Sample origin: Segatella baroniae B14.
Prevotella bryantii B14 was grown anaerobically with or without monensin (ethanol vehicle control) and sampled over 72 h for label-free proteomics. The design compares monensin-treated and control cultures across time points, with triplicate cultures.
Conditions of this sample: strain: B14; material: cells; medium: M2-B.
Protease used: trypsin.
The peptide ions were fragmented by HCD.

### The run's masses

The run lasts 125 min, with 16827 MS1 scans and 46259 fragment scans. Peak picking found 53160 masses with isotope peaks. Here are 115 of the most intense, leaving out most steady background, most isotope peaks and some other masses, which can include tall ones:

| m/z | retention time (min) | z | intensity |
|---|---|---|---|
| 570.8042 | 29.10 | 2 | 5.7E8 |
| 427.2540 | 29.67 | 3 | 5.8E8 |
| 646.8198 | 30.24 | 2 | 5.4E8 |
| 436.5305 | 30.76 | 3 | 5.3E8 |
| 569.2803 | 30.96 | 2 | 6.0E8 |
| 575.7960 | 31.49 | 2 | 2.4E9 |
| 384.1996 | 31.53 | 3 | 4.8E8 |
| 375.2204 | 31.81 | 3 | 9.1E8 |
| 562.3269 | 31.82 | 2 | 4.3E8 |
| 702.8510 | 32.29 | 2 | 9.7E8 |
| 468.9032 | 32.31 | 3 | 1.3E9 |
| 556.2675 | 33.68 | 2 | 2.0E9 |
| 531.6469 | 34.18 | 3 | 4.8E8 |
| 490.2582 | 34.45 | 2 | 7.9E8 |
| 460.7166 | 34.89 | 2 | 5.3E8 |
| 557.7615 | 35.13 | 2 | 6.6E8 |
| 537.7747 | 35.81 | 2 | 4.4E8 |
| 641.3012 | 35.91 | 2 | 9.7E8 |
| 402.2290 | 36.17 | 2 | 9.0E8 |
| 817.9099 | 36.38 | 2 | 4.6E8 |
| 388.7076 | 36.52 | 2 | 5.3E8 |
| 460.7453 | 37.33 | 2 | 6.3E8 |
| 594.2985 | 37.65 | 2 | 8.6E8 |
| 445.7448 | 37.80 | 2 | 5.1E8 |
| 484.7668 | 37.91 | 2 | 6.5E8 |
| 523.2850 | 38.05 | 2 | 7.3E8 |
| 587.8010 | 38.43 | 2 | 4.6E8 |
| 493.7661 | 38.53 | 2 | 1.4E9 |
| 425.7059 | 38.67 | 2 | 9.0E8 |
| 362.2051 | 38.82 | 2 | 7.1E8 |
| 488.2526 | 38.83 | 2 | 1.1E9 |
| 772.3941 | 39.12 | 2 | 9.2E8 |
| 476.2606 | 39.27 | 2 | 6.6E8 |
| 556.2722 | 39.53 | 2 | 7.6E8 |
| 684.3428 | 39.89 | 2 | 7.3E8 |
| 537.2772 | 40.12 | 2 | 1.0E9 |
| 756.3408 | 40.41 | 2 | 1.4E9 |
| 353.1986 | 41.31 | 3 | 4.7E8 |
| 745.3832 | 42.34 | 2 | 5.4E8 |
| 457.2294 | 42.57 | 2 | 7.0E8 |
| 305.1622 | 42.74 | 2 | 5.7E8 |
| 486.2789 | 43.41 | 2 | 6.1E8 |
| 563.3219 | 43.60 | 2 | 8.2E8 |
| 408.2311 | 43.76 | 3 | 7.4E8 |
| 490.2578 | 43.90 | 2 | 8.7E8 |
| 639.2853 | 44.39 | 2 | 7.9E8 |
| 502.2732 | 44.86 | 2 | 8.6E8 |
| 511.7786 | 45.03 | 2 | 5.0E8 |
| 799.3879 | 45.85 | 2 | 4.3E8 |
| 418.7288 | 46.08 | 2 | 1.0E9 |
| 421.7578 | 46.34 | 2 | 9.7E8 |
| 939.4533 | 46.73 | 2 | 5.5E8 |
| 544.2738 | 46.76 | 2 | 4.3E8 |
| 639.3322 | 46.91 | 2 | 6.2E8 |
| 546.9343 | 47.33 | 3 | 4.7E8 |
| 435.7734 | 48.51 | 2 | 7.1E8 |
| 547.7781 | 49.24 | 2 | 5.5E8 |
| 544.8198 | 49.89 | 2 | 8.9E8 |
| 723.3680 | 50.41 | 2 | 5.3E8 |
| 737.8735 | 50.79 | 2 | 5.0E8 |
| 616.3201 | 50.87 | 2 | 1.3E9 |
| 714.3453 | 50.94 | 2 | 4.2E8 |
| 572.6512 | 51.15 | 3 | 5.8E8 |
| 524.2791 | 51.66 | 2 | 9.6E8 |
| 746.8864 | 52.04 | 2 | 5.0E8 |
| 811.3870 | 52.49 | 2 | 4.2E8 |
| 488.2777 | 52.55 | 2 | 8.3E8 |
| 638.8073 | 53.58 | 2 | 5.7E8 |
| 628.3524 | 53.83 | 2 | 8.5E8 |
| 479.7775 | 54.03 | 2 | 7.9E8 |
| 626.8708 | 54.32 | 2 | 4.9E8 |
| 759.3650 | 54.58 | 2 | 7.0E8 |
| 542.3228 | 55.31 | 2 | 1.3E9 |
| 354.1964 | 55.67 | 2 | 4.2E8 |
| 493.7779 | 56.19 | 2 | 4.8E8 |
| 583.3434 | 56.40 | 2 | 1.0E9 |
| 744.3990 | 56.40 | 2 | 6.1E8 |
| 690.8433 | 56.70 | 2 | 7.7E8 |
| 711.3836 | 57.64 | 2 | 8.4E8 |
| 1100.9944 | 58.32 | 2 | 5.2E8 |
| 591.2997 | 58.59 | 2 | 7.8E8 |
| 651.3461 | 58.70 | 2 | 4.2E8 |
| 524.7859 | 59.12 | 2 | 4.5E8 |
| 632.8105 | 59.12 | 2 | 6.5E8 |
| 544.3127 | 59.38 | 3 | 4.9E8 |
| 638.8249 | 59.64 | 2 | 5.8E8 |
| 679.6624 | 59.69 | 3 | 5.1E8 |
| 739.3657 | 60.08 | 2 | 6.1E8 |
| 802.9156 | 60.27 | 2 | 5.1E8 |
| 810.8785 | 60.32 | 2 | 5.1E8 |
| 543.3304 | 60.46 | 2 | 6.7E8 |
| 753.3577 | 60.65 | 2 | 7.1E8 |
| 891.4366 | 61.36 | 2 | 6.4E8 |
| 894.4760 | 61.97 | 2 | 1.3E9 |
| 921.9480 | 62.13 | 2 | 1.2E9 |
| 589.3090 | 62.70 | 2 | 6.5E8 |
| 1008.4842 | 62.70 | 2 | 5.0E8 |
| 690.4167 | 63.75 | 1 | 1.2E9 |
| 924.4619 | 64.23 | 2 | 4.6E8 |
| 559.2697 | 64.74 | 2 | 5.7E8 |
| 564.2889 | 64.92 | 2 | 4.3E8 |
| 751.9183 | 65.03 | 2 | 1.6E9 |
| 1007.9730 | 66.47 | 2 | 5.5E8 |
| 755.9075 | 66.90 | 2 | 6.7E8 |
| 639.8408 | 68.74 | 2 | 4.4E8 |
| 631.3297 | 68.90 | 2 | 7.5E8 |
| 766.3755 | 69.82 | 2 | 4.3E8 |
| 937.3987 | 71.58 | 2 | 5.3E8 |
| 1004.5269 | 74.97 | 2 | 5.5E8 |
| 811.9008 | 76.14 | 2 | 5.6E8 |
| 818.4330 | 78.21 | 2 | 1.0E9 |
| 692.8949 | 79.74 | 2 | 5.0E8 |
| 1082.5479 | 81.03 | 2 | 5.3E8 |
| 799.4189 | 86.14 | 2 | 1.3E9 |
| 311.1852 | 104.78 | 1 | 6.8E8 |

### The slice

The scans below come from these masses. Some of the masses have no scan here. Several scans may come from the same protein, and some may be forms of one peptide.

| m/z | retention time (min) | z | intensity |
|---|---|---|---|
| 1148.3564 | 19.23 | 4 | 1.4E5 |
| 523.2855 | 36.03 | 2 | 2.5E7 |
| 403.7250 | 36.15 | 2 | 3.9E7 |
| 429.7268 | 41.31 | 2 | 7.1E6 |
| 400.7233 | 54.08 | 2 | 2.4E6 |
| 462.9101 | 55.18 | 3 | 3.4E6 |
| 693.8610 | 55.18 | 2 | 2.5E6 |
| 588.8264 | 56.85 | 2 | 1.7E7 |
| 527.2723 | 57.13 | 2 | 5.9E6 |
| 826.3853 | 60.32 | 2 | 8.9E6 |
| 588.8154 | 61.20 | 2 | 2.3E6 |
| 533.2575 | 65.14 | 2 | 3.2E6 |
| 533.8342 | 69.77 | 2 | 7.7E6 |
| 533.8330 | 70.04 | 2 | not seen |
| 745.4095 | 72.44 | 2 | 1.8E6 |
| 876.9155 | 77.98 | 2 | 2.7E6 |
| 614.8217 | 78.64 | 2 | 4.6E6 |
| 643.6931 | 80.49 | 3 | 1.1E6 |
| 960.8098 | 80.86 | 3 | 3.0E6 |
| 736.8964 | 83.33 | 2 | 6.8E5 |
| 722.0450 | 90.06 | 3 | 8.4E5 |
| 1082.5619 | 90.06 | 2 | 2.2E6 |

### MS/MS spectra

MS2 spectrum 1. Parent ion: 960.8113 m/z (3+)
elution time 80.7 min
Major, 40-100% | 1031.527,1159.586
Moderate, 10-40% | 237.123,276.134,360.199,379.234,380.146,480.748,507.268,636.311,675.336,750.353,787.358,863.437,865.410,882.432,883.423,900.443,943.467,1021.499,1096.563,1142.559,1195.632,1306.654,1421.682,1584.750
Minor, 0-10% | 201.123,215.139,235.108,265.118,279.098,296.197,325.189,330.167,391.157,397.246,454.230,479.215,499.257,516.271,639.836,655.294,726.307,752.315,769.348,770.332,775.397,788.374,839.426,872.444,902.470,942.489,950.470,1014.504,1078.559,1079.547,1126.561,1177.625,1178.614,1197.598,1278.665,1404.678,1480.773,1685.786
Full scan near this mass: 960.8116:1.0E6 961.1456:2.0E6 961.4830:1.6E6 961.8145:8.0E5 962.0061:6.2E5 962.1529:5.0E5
Best match: TLGTANNDLPVVTYDFQAPLNEFGQR - high
Protein: Beta-galactosidase (PBR_1041, D8DSW0, Segatella baroniae)
Annotated peaks:
360.199	y3
507.268	y4
636.311	y5
750.353	y6
863.437	y7
480.748	y8^2
1031.527	y9
516.271	y9^2
1159.586	y10
1306.654	y11
1421.682	y12
1584.750	y13
1685.786	y14
215.139	b2
787.358	b8
900.443	b9
1096.563	b11
1195.632	b12
943.467	y8-17
1014.504	y9-17
1142.559	y10-17
769.348	b8-18
770.332	b8-17
882.432	b9-18
883.423	b9-17
1078.559	b11-18
1079.547	b11-17
1177.625	b12-18
1178.614	b12-17
1278.665	b13-18
872.444	a9
201.123	int VT
237.123	int TY-28
265.118	int TY
276.134	int FQ
279.098	int YD
296.197	int PVV
325.189	int PLN
380.146	int TYD
397.246	int PVVT
454.230	int PLNE
479.215	int VTYD
675.336	int PVVTYD

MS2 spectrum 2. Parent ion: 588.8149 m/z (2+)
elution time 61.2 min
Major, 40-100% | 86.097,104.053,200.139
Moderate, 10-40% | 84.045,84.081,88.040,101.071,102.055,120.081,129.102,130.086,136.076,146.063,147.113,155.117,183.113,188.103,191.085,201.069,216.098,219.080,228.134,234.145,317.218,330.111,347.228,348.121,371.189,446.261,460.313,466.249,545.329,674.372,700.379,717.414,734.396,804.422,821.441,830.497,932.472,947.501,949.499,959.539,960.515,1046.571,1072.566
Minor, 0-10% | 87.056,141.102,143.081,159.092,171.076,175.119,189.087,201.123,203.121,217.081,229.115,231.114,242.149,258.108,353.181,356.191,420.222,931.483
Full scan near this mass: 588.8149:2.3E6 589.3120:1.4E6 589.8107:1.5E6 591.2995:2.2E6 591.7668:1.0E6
Best match: NIQFEVEGIK - high
Protein: Beta-galactosidase (PBR_1041, D8DSW0, Segatella baroniae)
Annotated peaks:
147.113	y1
317.218	y3
446.261	y4
545.329	y5
674.372	y6
821.441	y7
949.499	y8
228.134	b2
356.191	b3
129.102	y1-18
130.086	y1-17
931.483	y8-18
932.472	y8-17
466.249	y8-18^2
87.056	a1
200.139	a2
84.045	imm(E-18)
84.081	imm(K-17)
86.097	imm(L/I)
101.071	imm(Q)
102.055	imm(E)
120.081	imm(F)

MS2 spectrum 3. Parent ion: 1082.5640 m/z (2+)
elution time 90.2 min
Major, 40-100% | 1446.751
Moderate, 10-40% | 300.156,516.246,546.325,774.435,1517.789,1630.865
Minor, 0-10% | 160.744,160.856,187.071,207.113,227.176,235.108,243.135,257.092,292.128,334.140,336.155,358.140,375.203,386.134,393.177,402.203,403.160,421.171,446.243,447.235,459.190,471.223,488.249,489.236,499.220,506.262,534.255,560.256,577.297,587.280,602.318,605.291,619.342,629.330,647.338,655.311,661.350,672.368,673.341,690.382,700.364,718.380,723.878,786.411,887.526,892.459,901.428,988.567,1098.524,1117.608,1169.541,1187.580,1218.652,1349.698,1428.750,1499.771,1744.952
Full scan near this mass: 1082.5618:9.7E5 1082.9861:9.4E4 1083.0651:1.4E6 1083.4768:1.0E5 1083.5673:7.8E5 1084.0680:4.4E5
Best match: SFGELLAPMTETIIDGSAALK - high
Protein: Beta-galactosidase (PBR_1041, D8DSW0, Segatella baroniae)
Annotated peaks:
546.325	y6
661.350	y7
774.435	y8
887.526	y9
988.567	y10
1117.608	y11
1218.652	y12
1349.698	y13
1446.751	y14
723.878	y14^2
1517.789	y15
1630.865	y16
235.108	b2
292.128	b3
421.171	b4
534.255	b5
647.338	b6
718.380	b7
1428.750	y14-18
1499.771	y15-18
403.160	b4-18
516.246	b5-18
629.330	b6-18
700.364	b7-18
207.113	a2
393.177	a4
506.262	a5
619.342	a6
690.382	a7
187.071	int GE
227.176	int LL
243.135	int EL
300.156	int GEL
334.140	int FGE
459.190	int PMTE

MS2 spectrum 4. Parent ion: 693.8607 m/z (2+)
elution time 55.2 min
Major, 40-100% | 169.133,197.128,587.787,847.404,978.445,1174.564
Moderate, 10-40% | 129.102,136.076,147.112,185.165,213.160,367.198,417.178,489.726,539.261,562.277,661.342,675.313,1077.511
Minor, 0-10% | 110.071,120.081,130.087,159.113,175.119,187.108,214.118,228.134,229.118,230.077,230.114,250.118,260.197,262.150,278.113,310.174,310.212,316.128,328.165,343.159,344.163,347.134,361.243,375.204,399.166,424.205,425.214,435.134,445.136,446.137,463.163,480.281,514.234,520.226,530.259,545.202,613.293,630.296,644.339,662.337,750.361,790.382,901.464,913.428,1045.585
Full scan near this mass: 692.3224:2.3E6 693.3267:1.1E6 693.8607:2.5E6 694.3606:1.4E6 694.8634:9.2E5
Best match: VLPVMGEVHYSR - high
Protein: Beta-galactosidase (PBR_1041, D8DSW0, Segatella baroniae)
Annotated peaks:
175.119	y1
262.150	y2
425.214	y3
562.277	y4
661.342	y5
790.382	y6
847.404	y7
424.205	y7^2
978.445	y8
489.726	y8^2
1077.511	y9
539.261	y9^2
1174.564	y10
587.787	y10^2
213.160	b2
310.212	b3
530.259	y9-18^2
185.165	a2
169.133	int PV-28
197.128	int PV
229.118	int EV
417.178	int VMGE
514.234	int PVMGE
110.071	imm(H)
136.076	imm(Y)

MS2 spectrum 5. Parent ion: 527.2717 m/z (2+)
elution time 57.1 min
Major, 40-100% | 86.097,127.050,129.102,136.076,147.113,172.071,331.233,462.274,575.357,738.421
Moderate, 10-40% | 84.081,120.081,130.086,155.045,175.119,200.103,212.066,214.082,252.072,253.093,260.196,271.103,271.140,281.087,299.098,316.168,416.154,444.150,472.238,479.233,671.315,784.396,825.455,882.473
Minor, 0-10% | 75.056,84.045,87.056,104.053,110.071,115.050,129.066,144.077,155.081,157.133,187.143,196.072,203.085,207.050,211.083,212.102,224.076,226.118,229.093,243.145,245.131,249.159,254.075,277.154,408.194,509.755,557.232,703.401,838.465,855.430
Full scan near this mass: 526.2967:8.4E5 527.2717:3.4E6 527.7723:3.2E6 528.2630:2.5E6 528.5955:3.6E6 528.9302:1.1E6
Best match: GNGSYLMALK - high
Protein: Beta-galactosidase (PBR_1041, D8DSW0, Segatella baroniae)
Annotated peaks:
147.113	y1
260.196	y2
331.233	y3
462.274	y4
575.357	y5
738.421	y6
825.455	y7
882.473	y8
172.071	b2
229.093	b3
129.102	y1-18
130.086	y1-17
155.045	b2-17
211.083	b3-18
212.066	b3-17
299.098	b4-17
144.077	a2
203.085	int MA
245.131	int LM
249.159	int YL-28
277.154	int YL
316.168	int LMA
408.194	int YLM
479.233	int YLMA
84.081	imm(K-17)
86.097	imm(L/I)
87.056	imm(N)
104.053	imm(M)
136.076	imm(Y)

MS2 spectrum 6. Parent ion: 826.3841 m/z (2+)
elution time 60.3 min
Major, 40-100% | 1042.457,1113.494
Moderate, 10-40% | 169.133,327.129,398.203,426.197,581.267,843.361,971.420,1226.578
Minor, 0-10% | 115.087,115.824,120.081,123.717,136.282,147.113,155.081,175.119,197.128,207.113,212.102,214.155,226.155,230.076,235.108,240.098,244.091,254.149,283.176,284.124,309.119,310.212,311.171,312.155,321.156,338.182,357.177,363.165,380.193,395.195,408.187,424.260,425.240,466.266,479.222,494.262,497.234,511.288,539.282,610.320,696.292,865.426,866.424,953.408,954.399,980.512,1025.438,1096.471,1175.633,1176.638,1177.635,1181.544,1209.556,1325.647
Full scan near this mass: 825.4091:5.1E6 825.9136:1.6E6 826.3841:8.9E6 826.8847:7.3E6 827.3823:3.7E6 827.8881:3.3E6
Best match: DGGPVIAAQFDNEYR - fairly high
Protein: Beta-galactosidase (PBR_1041, D8DSW0, Segatella baroniae)
Annotated peaks:
175.119	y1
338.182	y2
581.267	y4
696.292	y5
843.361	y6
971.420	y7
1042.457	y8
1113.494	y9
1226.578	y10
1325.647	y11
230.076	b3
327.129	b4
426.197	b5
539.282	b6
610.320	b7
321.156	y2-17
953.408	y7-18
954.399	y7-17
1025.438	y8-17
1096.471	y9-17
1209.556	y10-17
309.119	b4-18
408.187	b5-18
398.203	a5
511.288	a6
155.081	int GP
169.133	int PV-28
197.128	int PV
212.102	int GGP
244.091	int NE
254.149	int GPV
310.212	int PVI
311.171	int GGPV
120.081	imm(F)

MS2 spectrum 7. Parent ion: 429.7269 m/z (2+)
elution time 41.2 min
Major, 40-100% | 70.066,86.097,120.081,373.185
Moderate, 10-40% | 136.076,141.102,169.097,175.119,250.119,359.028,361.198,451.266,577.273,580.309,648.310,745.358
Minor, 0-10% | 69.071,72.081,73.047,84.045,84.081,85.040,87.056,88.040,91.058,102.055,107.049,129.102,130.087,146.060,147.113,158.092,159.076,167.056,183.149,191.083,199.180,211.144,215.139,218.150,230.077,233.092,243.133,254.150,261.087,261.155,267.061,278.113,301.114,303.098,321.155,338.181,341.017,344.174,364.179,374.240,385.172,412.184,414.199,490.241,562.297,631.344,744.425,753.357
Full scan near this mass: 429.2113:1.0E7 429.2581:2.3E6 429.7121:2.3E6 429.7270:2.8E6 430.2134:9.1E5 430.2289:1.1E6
Best match: IPASEWR - high
Protein: Beta-galactosidase (PBR_1041, D8DSW0, Segatella baroniae)
Annotated peaks:
175.119	y1
361.198	y2
490.241	y3
577.273	y4
648.310	y5
745.358	y6
373.185	y6^2
211.144	b2
158.092	y1-17
344.174	y2-17
364.179	y6-18^2
183.149	a2
141.102	int PA-28
159.076	int AS
169.097	int PA
385.172	int PASE
70.066	imm(P)
84.045	imm(E-18)
86.097	imm(L/I)
102.055	imm(E)

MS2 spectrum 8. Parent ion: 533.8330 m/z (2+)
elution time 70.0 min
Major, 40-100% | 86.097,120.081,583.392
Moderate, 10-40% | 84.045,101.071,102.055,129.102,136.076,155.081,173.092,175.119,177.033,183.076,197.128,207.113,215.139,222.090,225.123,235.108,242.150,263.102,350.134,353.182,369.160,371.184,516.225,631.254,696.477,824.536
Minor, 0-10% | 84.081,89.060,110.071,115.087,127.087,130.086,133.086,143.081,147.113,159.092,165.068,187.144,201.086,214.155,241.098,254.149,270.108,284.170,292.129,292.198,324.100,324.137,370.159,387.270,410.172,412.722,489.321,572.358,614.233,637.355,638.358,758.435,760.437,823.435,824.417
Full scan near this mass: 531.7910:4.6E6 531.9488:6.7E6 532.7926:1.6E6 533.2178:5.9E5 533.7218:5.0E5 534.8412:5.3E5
Best match: ELQLPVIVR - high
Protein: Beta-galactosidase (PBR_1041, D8DSW0, Segatella baroniae)
Annotated peaks:
175.119	y1
387.270	y3
583.392	y5
292.198	y5^2
696.477	y6
824.536	y7
225.123	b2-18
353.182	b3-18
102.055	a1
215.139	a2
84.045	imm(E-18)
86.097	imm(L/I)
101.071	imm(Q)

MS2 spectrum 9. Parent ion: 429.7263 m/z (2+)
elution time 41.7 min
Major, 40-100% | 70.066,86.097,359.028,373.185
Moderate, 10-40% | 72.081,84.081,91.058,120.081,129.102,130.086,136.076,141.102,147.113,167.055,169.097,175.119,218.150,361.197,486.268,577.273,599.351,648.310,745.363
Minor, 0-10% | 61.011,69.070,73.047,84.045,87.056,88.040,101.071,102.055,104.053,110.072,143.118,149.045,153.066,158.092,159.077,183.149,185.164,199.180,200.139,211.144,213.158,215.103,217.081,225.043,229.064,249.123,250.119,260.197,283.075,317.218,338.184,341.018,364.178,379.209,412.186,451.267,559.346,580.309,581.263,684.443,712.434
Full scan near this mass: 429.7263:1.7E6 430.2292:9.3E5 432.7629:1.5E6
The same precursor as scan 7 and at about the same time. The peaks in common include that scan's b2, y1, y2, y4, y5, y6 and y6^2.
Best match: IPASEWR - high
Protein: Beta-galactosidase (PBR_1041, D8DSW0, Segatella baroniae)
Annotated peaks:
175.119	y1
361.197	y2
577.273	y4
648.310	y5
745.363	y6
373.185	y6^2
211.144	b2
158.092	y1-17
364.178	y6-18^2
183.149	a2
70.066	imm(P)
84.045	imm(E-18)
86.097	imm(L/I)
102.055	imm(E)

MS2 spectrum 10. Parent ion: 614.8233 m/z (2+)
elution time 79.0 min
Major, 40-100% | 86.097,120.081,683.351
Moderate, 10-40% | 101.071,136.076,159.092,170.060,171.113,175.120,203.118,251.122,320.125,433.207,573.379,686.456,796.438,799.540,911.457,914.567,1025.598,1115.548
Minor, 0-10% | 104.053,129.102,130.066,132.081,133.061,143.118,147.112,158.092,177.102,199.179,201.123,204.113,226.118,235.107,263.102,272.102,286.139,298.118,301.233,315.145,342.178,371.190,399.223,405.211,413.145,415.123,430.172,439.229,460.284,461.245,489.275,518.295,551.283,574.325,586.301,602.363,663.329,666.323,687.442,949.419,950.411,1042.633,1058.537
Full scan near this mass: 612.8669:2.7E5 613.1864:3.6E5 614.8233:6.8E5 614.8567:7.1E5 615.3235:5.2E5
Best match: IGFDLPFYTR - high
Protein: Beta-galactosidase (PBR_1041, D8DSW0, Segatella baroniae)
Annotated peaks:
175.120	y1
439.229	y3
586.301	y4
683.351	y5
342.178	y5^2
796.438	y6
911.457	y7
1058.537	y8
1115.548	y9
171.113	b2
433.207	b4
158.092	y1-17
666.323	y5-17
143.118	a2
405.211	a4
235.107	int FD-28
263.102	int FD
320.125	int GFD
86.097	imm(L/I)
120.081	imm(F)
136.076	imm(Y)

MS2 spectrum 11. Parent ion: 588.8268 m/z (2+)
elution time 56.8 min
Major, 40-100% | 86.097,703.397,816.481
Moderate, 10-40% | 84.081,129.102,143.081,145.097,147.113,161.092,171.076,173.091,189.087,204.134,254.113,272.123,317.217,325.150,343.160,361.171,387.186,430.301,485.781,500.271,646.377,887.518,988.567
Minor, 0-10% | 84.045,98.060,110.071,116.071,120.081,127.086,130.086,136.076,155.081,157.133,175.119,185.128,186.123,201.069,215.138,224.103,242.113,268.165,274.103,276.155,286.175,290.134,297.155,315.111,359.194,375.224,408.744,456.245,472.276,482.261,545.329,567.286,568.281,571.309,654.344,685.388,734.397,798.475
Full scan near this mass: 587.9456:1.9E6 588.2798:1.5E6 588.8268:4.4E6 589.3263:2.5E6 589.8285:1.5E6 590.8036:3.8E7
Best match: TSTAIGTDLLGK - high
Protein: Beta-galactosidase (PBR_1041, D8DSW0, Segatella baroniae)
Annotated peaks:
147.113	y1
204.134	y2
317.217	y3
430.301	y4
545.329	y5
646.377	y6
703.397	y7
816.481	y8
408.744	y8^2
887.518	y9
988.567	y10
189.087	b2
290.134	b3
361.171	b4
129.102	y1-18
130.086	y1-17
186.123	y2-18
685.388	y7-18
798.475	y8-18
485.781	y10-18^2
171.076	b2-18
272.123	b3-18
343.160	b4-18
456.245	b5-18
161.092	a2
145.097	int TA-28
155.081	int TA-18
157.133	int AI-28
173.091	int TA
185.128	int AI
268.165	int TAI-18
274.103	int GTD
286.175	int TAI
387.186	int IGTD
84.081	imm(K-17)
86.097	imm(L/I)

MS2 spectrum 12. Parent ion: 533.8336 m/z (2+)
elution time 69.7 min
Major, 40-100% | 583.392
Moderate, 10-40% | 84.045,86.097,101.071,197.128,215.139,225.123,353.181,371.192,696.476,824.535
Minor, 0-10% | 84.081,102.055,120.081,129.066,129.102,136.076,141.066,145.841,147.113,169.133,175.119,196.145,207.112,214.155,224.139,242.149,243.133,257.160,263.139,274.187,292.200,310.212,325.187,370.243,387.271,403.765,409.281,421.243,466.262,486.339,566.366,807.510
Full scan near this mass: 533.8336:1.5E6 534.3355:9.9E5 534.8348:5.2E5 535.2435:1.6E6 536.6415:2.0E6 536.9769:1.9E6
The same precursor as scan 8 and at about the same time. The peaks in common include that scan's y1, y3, y5, y5^2, y6 and y7.
Best match: ELQLPVIVR - high
Protein: Beta-galactosidase (PBR_1041, D8DSW0, Segatella baroniae)
Annotated peaks:
175.119	y1
274.187	y2
387.271	y3
486.339	y4
583.392	y5
292.200	y5^2
696.476	y6
824.535	y7
243.133	b2
371.192	b3
257.160	y2-17
370.243	y3-17
566.366	y5-17
807.510	y7-17
225.123	b2-18
353.181	b3-18
466.262	b4-18
102.055	a1
215.139	a2
169.133	int PV-28
197.128	int PV
214.155	int LQ-28
242.149	int LQ
310.212	int LPV
409.281	int PVIV
84.045	imm(E-18)
86.097	imm(L/I)
101.071	imm(Q)

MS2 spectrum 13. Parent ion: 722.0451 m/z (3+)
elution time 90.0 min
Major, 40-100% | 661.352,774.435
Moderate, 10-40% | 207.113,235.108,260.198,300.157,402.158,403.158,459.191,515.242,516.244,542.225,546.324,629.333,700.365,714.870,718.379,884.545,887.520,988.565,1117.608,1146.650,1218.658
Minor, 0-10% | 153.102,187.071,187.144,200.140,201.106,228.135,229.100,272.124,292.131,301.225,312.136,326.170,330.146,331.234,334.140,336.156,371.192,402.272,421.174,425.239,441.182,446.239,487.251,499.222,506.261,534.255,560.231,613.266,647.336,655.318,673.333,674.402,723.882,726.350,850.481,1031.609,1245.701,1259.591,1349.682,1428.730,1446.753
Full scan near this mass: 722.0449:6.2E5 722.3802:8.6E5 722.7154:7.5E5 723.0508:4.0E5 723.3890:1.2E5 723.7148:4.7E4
The same neutral mass as scan 3, at another charge and at about the same time. Recurring here: scan 3's y8, y9, y10, y11, y12, y13, y14 and y14^2.
Best match: SFGELLAPMTETIIDGSAALK - high
Protein: Beta-galactosidase (PBR_1041, D8DSW0, Segatella baroniae)
Annotated peaks:
260.198	y2
331.234	y3
402.272	y4
546.324	y6
661.352	y7
774.435	y8
887.520	y9
988.565	y10
1117.608	y11
1218.658	y12
1349.682	y13
1446.753	y14
723.882	y14^2
235.108	b2
292.131	b3
421.174	b4
534.255	b5
647.336	b6
718.379	b7
1428.730	y14-18
714.870	y14-18^2
403.158	b4-18
516.244	b5-18
629.333	b6-18
700.365	b7-18
1259.591	b12-18
207.113	a2
506.261	a5
187.071	int GE
201.106	int PM-28
229.100	int PM
300.157	int GEL
312.136	int PMT-18
330.146	int PMT
334.140	int FGE
459.191	int PMTE

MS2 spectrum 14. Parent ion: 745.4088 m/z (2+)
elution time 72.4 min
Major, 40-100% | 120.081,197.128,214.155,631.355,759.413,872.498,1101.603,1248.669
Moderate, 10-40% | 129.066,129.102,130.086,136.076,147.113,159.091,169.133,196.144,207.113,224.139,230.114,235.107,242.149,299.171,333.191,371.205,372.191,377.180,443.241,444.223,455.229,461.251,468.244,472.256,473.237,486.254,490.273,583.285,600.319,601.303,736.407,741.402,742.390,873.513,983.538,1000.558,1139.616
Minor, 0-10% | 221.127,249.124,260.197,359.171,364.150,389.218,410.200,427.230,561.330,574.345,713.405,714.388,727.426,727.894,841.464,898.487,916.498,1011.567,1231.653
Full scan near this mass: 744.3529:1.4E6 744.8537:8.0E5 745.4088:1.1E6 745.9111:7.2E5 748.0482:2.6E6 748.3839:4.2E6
Best match: QIFTQIQGLQWK - high
Protein: Beta-galactosidase (PBR_1041, D8DSW0, Segatella baroniae)
Annotated peaks:
147.113	y1
333.191	y2
461.251	y3
631.355	y5
759.413	y6
872.498	y7
1000.558	y8
1101.603	y9
1248.669	y10
242.149	b2
389.218	b3
129.102	y1-18
130.086	y1-17
443.241	y3-18
444.223	y3-17
742.390	y6-17
983.538	y8-17
1231.653	y10-17
224.139	b2-18
371.205	b3-18
372.191	b3-17
472.256	b4-18
473.237	b4-17
600.319	b5-18
601.303	b5-17
713.405	b6-18
714.388	b6-17
841.464	b7-18
1011.567	b9-18
1139.616	b10-18
214.155	a2
736.407	p-18^2
221.127	int FT-28
230.114	int TQ
249.124	int FT
299.171	int IQG
359.171	int FTQ-18
377.180	int FTQ
427.230	int QIQG
120.081	imm(F)
159.091	imm(W)

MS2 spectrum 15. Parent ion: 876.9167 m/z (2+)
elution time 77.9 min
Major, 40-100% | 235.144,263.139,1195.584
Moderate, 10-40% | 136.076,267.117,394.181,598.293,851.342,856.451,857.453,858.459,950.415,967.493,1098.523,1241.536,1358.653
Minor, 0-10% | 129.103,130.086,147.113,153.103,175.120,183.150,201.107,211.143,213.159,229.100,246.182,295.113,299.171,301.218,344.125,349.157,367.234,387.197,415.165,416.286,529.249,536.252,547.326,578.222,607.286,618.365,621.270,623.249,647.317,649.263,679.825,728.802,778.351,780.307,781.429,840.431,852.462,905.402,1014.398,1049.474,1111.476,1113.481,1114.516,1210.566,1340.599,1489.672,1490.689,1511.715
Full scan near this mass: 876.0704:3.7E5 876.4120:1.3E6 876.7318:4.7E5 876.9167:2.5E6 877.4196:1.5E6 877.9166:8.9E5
Best match: VYMYPMDAYAMAVVK as its M+1 isotope - high
Protein: Beta-galactosidase (PBR_1041, D8DSW0, Segatella baroniae)
Annotated peaks:
147.113	y1
246.182	y2
416.286	y4
547.326	y5
618.365	y6
781.429	y7
852.462	y8
967.493	y9
1098.523	y10
1195.584	y11
598.293	y11^2
1358.653	y12
679.825	y12^2
1489.672	y13
263.139	b2
394.181	b3
129.103	y1-18
130.086	y1-17
235.144	a2
201.107	int PM-28
229.100	int PM
267.117	int YM-28
295.113	int YM
344.125	int PMD
415.165	int PMDA
649.263	int PMDAYA
136.076	imm(Y)

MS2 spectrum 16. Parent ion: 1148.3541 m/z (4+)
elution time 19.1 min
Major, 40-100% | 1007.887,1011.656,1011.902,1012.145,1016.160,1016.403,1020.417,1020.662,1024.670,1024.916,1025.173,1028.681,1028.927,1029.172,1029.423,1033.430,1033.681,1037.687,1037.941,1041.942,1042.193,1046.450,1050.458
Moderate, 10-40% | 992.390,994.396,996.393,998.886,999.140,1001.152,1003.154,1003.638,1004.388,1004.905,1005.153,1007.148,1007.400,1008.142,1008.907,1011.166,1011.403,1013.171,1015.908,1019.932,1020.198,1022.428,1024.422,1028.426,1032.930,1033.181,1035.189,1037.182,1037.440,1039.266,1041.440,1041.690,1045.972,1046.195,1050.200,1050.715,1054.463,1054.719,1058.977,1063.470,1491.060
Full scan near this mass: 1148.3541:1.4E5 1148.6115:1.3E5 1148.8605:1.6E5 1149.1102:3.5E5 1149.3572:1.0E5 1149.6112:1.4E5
Best match: unidentified

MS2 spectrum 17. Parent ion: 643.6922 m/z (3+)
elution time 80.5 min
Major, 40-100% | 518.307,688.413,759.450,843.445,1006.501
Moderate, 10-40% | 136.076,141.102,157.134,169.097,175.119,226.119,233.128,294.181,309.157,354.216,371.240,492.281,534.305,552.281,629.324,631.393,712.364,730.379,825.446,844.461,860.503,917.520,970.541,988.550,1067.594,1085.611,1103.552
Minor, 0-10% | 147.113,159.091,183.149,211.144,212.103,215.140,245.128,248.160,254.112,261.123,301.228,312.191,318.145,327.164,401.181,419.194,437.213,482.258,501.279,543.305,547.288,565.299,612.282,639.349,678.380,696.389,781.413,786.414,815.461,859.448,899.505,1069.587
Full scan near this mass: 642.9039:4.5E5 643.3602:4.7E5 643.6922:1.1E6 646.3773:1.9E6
Best match: FPSSPITIPAGTAGIFPVR as its M+1 isotope - high
Protein: Beta-galactosidase (PBR_1041, D8DSW0, Segatella baroniae)
Annotated peaks:
175.119	y1
371.240	y3
518.307	y4
631.393	y5
688.413	y6
759.450	y7
860.503	y8
917.520	y9
988.550	y10
1085.611	y11
543.305	y11^2
245.128	b2
419.194	b4
629.324	b6
730.379	b7
354.216	y3-17
501.279	y4-17
899.505	y9-18
970.541	y10-18
1067.594	y11-18
534.305	y11-18^2
401.181	b4-18
712.364	b7-18
825.446	b8-18
141.102	int PA-28
169.097	int PA
183.149	int PI-28
211.144	int PI
215.140	int IT
226.119	int PAG
294.181	int PIT-18
312.191	int PIT
327.164	int PAGT
482.258	int PSSPI

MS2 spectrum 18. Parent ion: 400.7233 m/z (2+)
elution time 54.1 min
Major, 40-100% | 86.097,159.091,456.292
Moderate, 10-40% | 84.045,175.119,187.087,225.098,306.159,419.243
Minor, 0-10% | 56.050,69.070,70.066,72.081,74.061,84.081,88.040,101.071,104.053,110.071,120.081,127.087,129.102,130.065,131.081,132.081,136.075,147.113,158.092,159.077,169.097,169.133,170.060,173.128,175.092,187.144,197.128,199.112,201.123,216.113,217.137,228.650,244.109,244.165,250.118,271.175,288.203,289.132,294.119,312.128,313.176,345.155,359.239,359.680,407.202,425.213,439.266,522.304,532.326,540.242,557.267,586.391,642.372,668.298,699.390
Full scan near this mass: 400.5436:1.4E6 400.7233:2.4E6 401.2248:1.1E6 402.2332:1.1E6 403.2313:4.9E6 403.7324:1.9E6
Best match: TGWPALR - high
Protein: Beta-galactosidase (PBR_1041, D8DSW0, Segatella baroniae)
Annotated peaks:
175.119	y1
288.203	y2
359.239	y3
456.292	y4
228.650	y4^2
642.372	y5
699.390	y6
159.077	b2
345.155	b3
158.092	y1-17
271.175	y2-17
439.266	y4-17
313.176	y5-17^2
74.061	a1
131.081	a2
169.097	int PA
216.113	int GW-28
244.109	int GW
70.066	imm(P)
86.097	imm(L/I)
159.091	imm(W)

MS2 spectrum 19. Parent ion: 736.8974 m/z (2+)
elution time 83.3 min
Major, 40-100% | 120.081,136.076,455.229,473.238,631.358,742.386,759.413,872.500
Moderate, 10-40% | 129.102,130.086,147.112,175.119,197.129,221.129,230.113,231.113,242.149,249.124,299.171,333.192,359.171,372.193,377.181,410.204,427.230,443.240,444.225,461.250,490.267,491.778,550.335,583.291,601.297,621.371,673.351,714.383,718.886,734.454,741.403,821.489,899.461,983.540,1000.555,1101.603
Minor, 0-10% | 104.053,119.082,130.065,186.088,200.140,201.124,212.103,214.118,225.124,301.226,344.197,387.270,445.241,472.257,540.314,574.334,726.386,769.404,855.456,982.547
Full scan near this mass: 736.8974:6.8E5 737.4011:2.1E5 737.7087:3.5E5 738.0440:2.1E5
Against scan 14, this peptide measures about 17.02 Da lighter. Recurring here: scan 14's y1, y2, y3, y5, y6, y7, y8 and y9. Moved by the same mass: that scan's b2 to 225.124, b3 to 372.193.
Best match: [Gln->pyro-Glu]-QIFTQIQGLQWK - high
Protein: Beta-galactosidase (PBR_1041, D8DSW0, Segatella baroniae)
Annotated peaks:
147.112	y1
333.192	y2
461.250	y3
574.334	y4
631.358	y5
759.413	y6
872.500	y7
1000.555	y8
1101.603	y9
225.124	b2
372.193	b3
473.238	b4
601.297	b5
714.383	b6
899.461	b8
129.102	y1-18
130.086	y1-17
443.240	y3-18
444.225	y3-17
742.386	y6-17
983.540	y8-17
455.229	b4-18
583.291	b5-18
197.129	a2
344.197	a3
445.241	a4
186.088	int QG
212.103	int TQ-18
221.129	int FT-28
230.113	int TQ
231.113	int FT-18
242.149	int QI
249.124	int FT
299.171	int IQG
359.171	int FTQ-18
377.181	int FTQ
427.230	int QIQG
490.267	int IFTQ
120.081	imm(F)

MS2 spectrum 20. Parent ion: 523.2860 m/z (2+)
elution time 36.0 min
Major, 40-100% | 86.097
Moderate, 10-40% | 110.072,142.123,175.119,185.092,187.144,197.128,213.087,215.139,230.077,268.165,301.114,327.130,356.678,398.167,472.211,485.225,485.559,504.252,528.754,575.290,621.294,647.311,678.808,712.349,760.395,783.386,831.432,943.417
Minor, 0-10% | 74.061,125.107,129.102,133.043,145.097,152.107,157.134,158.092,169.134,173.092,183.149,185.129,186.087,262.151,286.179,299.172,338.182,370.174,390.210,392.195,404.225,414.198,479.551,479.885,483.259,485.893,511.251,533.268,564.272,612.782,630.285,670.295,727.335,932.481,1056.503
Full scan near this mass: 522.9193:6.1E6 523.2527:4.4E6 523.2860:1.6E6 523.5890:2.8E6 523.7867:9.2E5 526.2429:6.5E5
Best match: LTALNETQR - high
Protein: Beta-galactosidase (PBR_1041, D8DSW0, Segatella baroniae)
Annotated peaks:
175.119	y1
404.225	y3
533.268	y4
647.311	y5
760.395	y6
831.432	y7
932.481	y8
215.139	b2
286.179	b3
158.092	y1-17
630.285	y5-17
197.128	b2-18
268.165	b3-18
187.144	a2
145.097	int TA-28
157.134	int AL-28
173.092	int TA
185.129	int AL
299.172	int ALN
74.061	imm(T)
86.097	imm(L/I)
Apparently also in the isolation window: IPDNAIC[Carbamidomethyl]AHANQSR (3+), giving y2 262.151, y3 390.210, y4 504.252, b5 511.251, y5 575.290, y6 712.349, y7 783.386, y8 943.417, y9 1056.503

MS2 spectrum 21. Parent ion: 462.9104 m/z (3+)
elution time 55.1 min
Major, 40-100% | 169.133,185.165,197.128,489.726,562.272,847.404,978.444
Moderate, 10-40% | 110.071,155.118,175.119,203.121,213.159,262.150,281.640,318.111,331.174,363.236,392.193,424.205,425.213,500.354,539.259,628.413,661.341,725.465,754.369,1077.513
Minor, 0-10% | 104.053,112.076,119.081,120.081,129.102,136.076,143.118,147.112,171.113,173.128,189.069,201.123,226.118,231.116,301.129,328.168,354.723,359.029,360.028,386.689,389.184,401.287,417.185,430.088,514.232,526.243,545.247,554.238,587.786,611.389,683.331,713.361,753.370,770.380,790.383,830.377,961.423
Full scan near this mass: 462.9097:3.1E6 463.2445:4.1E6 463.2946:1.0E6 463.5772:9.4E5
The same neutral mass as scan 4, in a different charge state and at about the same time. Shared peaks include that scan's y6, y7, y7^2, y8, y8^2, y9, y9^2 and y10^2.
Best match: VLPVMGEVHYSR - high
Protein: Beta-galactosidase (PBR_1041, D8DSW0, Segatella baroniae)
Annotated peaks:
175.119	y1
262.150	y2
425.213	y3
562.272	y4
281.640	y4^2
661.341	y5
331.174	y5^2
790.383	y6
847.404	y7
424.205	y7^2
978.444	y8
489.726	y8^2
1077.513	y9
539.259	y9^2
587.786	y10^2
392.193	y10^3
213.159	b2
545.247	y4-17
386.689	y6-18^2
830.377	y7-17
961.423	y8-17
185.165	a2
169.133	int PV-28
189.069	int MG
197.128	int PV
203.121	int VM-28
231.116	int VM
301.129	int HY
318.111	int MGE
328.168	int PVM
514.232	int PVMGE
104.053	imm(M)
110.071	imm(H)
136.076	imm(Y)

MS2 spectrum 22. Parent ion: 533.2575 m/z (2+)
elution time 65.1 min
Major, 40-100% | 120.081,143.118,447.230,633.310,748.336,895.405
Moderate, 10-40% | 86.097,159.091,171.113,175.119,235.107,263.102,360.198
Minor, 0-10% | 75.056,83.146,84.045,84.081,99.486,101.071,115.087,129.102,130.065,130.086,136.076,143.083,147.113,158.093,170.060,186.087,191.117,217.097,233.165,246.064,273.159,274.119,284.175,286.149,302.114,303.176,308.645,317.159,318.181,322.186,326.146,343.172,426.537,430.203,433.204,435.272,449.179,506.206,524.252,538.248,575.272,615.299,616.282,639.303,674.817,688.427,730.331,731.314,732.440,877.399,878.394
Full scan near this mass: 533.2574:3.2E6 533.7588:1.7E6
Best match: GIFDWSGQR - high
Protein: Beta-galactosidase (PBR_1041, D8DSW0, Segatella baroniae)
Annotated peaks:
175.119	y1
303.176	y2
360.198	y3
447.230	y4
633.310	y5
317.159	y5^2
748.336	y6
895.405	y7
171.113	b2
318.181	b3
433.204	b4
158.093	y1-17
286.149	y2-17
343.172	y3-17
430.203	y4-17
615.299	y5-18
616.282	y5-17
308.645	y5-17^2
730.331	y6-18
731.314	y6-17
877.399	y7-18
143.118	a2
524.252	p-18^2
186.087	int GQ
235.107	int FD-28
263.102	int FD
274.119	int WS
302.114	int DW
449.179	int FDW
84.045	imm(Q-17)
86.097	imm(L/I)
101.071	imm(Q)
120.081	imm(F)
159.091	imm(W)

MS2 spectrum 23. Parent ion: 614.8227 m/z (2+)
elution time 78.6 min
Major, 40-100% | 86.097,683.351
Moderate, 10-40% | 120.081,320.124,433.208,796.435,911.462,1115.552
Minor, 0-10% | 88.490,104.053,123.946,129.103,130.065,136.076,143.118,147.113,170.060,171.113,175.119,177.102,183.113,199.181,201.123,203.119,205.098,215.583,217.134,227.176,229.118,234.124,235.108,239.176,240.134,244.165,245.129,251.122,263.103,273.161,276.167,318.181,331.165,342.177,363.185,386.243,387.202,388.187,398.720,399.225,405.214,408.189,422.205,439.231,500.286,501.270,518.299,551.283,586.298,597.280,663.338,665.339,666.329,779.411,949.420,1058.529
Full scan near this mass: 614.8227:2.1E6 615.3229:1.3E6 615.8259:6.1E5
The same precursor as scan 10 and at about the same time. Shared peaks include scan 10's y3, y4, y5, y5^2, y6, y7, y8 and y9.
Best match: IGFDLPFYTR - high
Protein: Beta-galactosidase (PBR_1041, D8DSW0, Segatella baroniae)
Annotated peaks:
175.119	y1
276.167	y2
439.231	y3
586.298	y4
683.351	y5
342.177	y5^2
796.435	y6
398.720	y6^2
911.462	y7
1058.529	y8
1115.552	y9
171.113	b2
318.181	b3
433.208	b4
422.205	y3-17
665.339	y5-18
666.329	y5-17
779.411	y6-17
143.118	a2
405.214	a4
177.102	int GF-28
201.123	int DL-28
205.098	int GF
217.134	int PF-28
229.118	int DL
235.108	int FD-28
245.129	int PF
263.103	int FD
320.124	int GFD
408.189	int PFY
86.097	imm(L/I)
120.081	imm(F)
136.076	imm(Y)

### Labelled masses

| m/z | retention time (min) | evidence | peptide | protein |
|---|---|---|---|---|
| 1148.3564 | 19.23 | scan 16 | unknown | - |
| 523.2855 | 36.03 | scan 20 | LTALNETQR | Beta-galactosidase (D8DSW0) |
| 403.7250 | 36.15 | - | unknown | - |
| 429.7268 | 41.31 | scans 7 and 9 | IPASEWR | Beta-galactosidase (D8DSW0) |
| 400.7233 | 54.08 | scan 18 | TGWPALR | Beta-galactosidase (D8DSW0) |
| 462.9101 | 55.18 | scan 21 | VLPVMGEVHYSR | Beta-galactosidase (D8DSW0) |
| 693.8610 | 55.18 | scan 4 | VLPVMGEVHYSR | Beta-galactosidase (D8DSW0) |
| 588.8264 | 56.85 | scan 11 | TSTAIGTDLLGK | Beta-galactosidase (D8DSW0) |
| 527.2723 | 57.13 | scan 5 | GNGSYLMALK | Beta-galactosidase (D8DSW0) |
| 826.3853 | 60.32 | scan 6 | DGGPVIAAQFDNEYR | Beta-galactosidase (D8DSW0) |
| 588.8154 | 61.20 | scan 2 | NIQFEVEGIK | Beta-galactosidase (D8DSW0) |
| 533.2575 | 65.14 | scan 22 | GIFDWSGQR | Beta-galactosidase (D8DSW0) |
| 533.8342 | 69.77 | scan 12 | ELQLPVIVR | Beta-galactosidase (D8DSW0) |
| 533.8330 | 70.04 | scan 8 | ELQLPVIVR | Beta-galactosidase (D8DSW0) |
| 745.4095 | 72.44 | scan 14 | QIFTQIQGLQWK | Beta-galactosidase (D8DSW0) |
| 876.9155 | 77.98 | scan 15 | VYMYPMDAYAMAVVK as its M+1 isotope | Beta-galactosidase (D8DSW0) |
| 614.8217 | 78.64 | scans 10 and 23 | IGFDLPFYTR | Beta-galactosidase (D8DSW0) |
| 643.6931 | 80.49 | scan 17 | FPSSPITIPAGTAGIFPVR as its M+1 isotope | Beta-galactosidase (D8DSW0) |
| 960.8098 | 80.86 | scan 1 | TLGTANNDLPVVTYDFQAPLNEFGQR | Beta-galactosidase (D8DSW0) |
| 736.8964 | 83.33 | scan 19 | [Gln->pyro-Glu]-QIFTQIQGLQWK | Beta-galactosidase (D8DSW0) |
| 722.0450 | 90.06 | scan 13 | SFGELLAPMTETIIDGSAALK | Beta-galactosidase (D8DSW0) |
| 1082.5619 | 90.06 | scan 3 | SFGELLAPMTETIIDGSAALK | Beta-galactosidase (D8DSW0) |

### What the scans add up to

- Scans 1, 2, 3, 4, 5, 6, 7, 8, 9, 10, 11, 12, 13, 14, 15, 17, 18, 19, 20, 21, 22 and 23: 16 peptides of Beta-galactosidase (PBR_1041, D8DSW0, Segatella baroniae). These scans cover residues 38-56, 84-92, 103-111, 153-189, 195-211, 253-264, 293-307, 330-364, 380-400 and 436-464 of its 696 residues.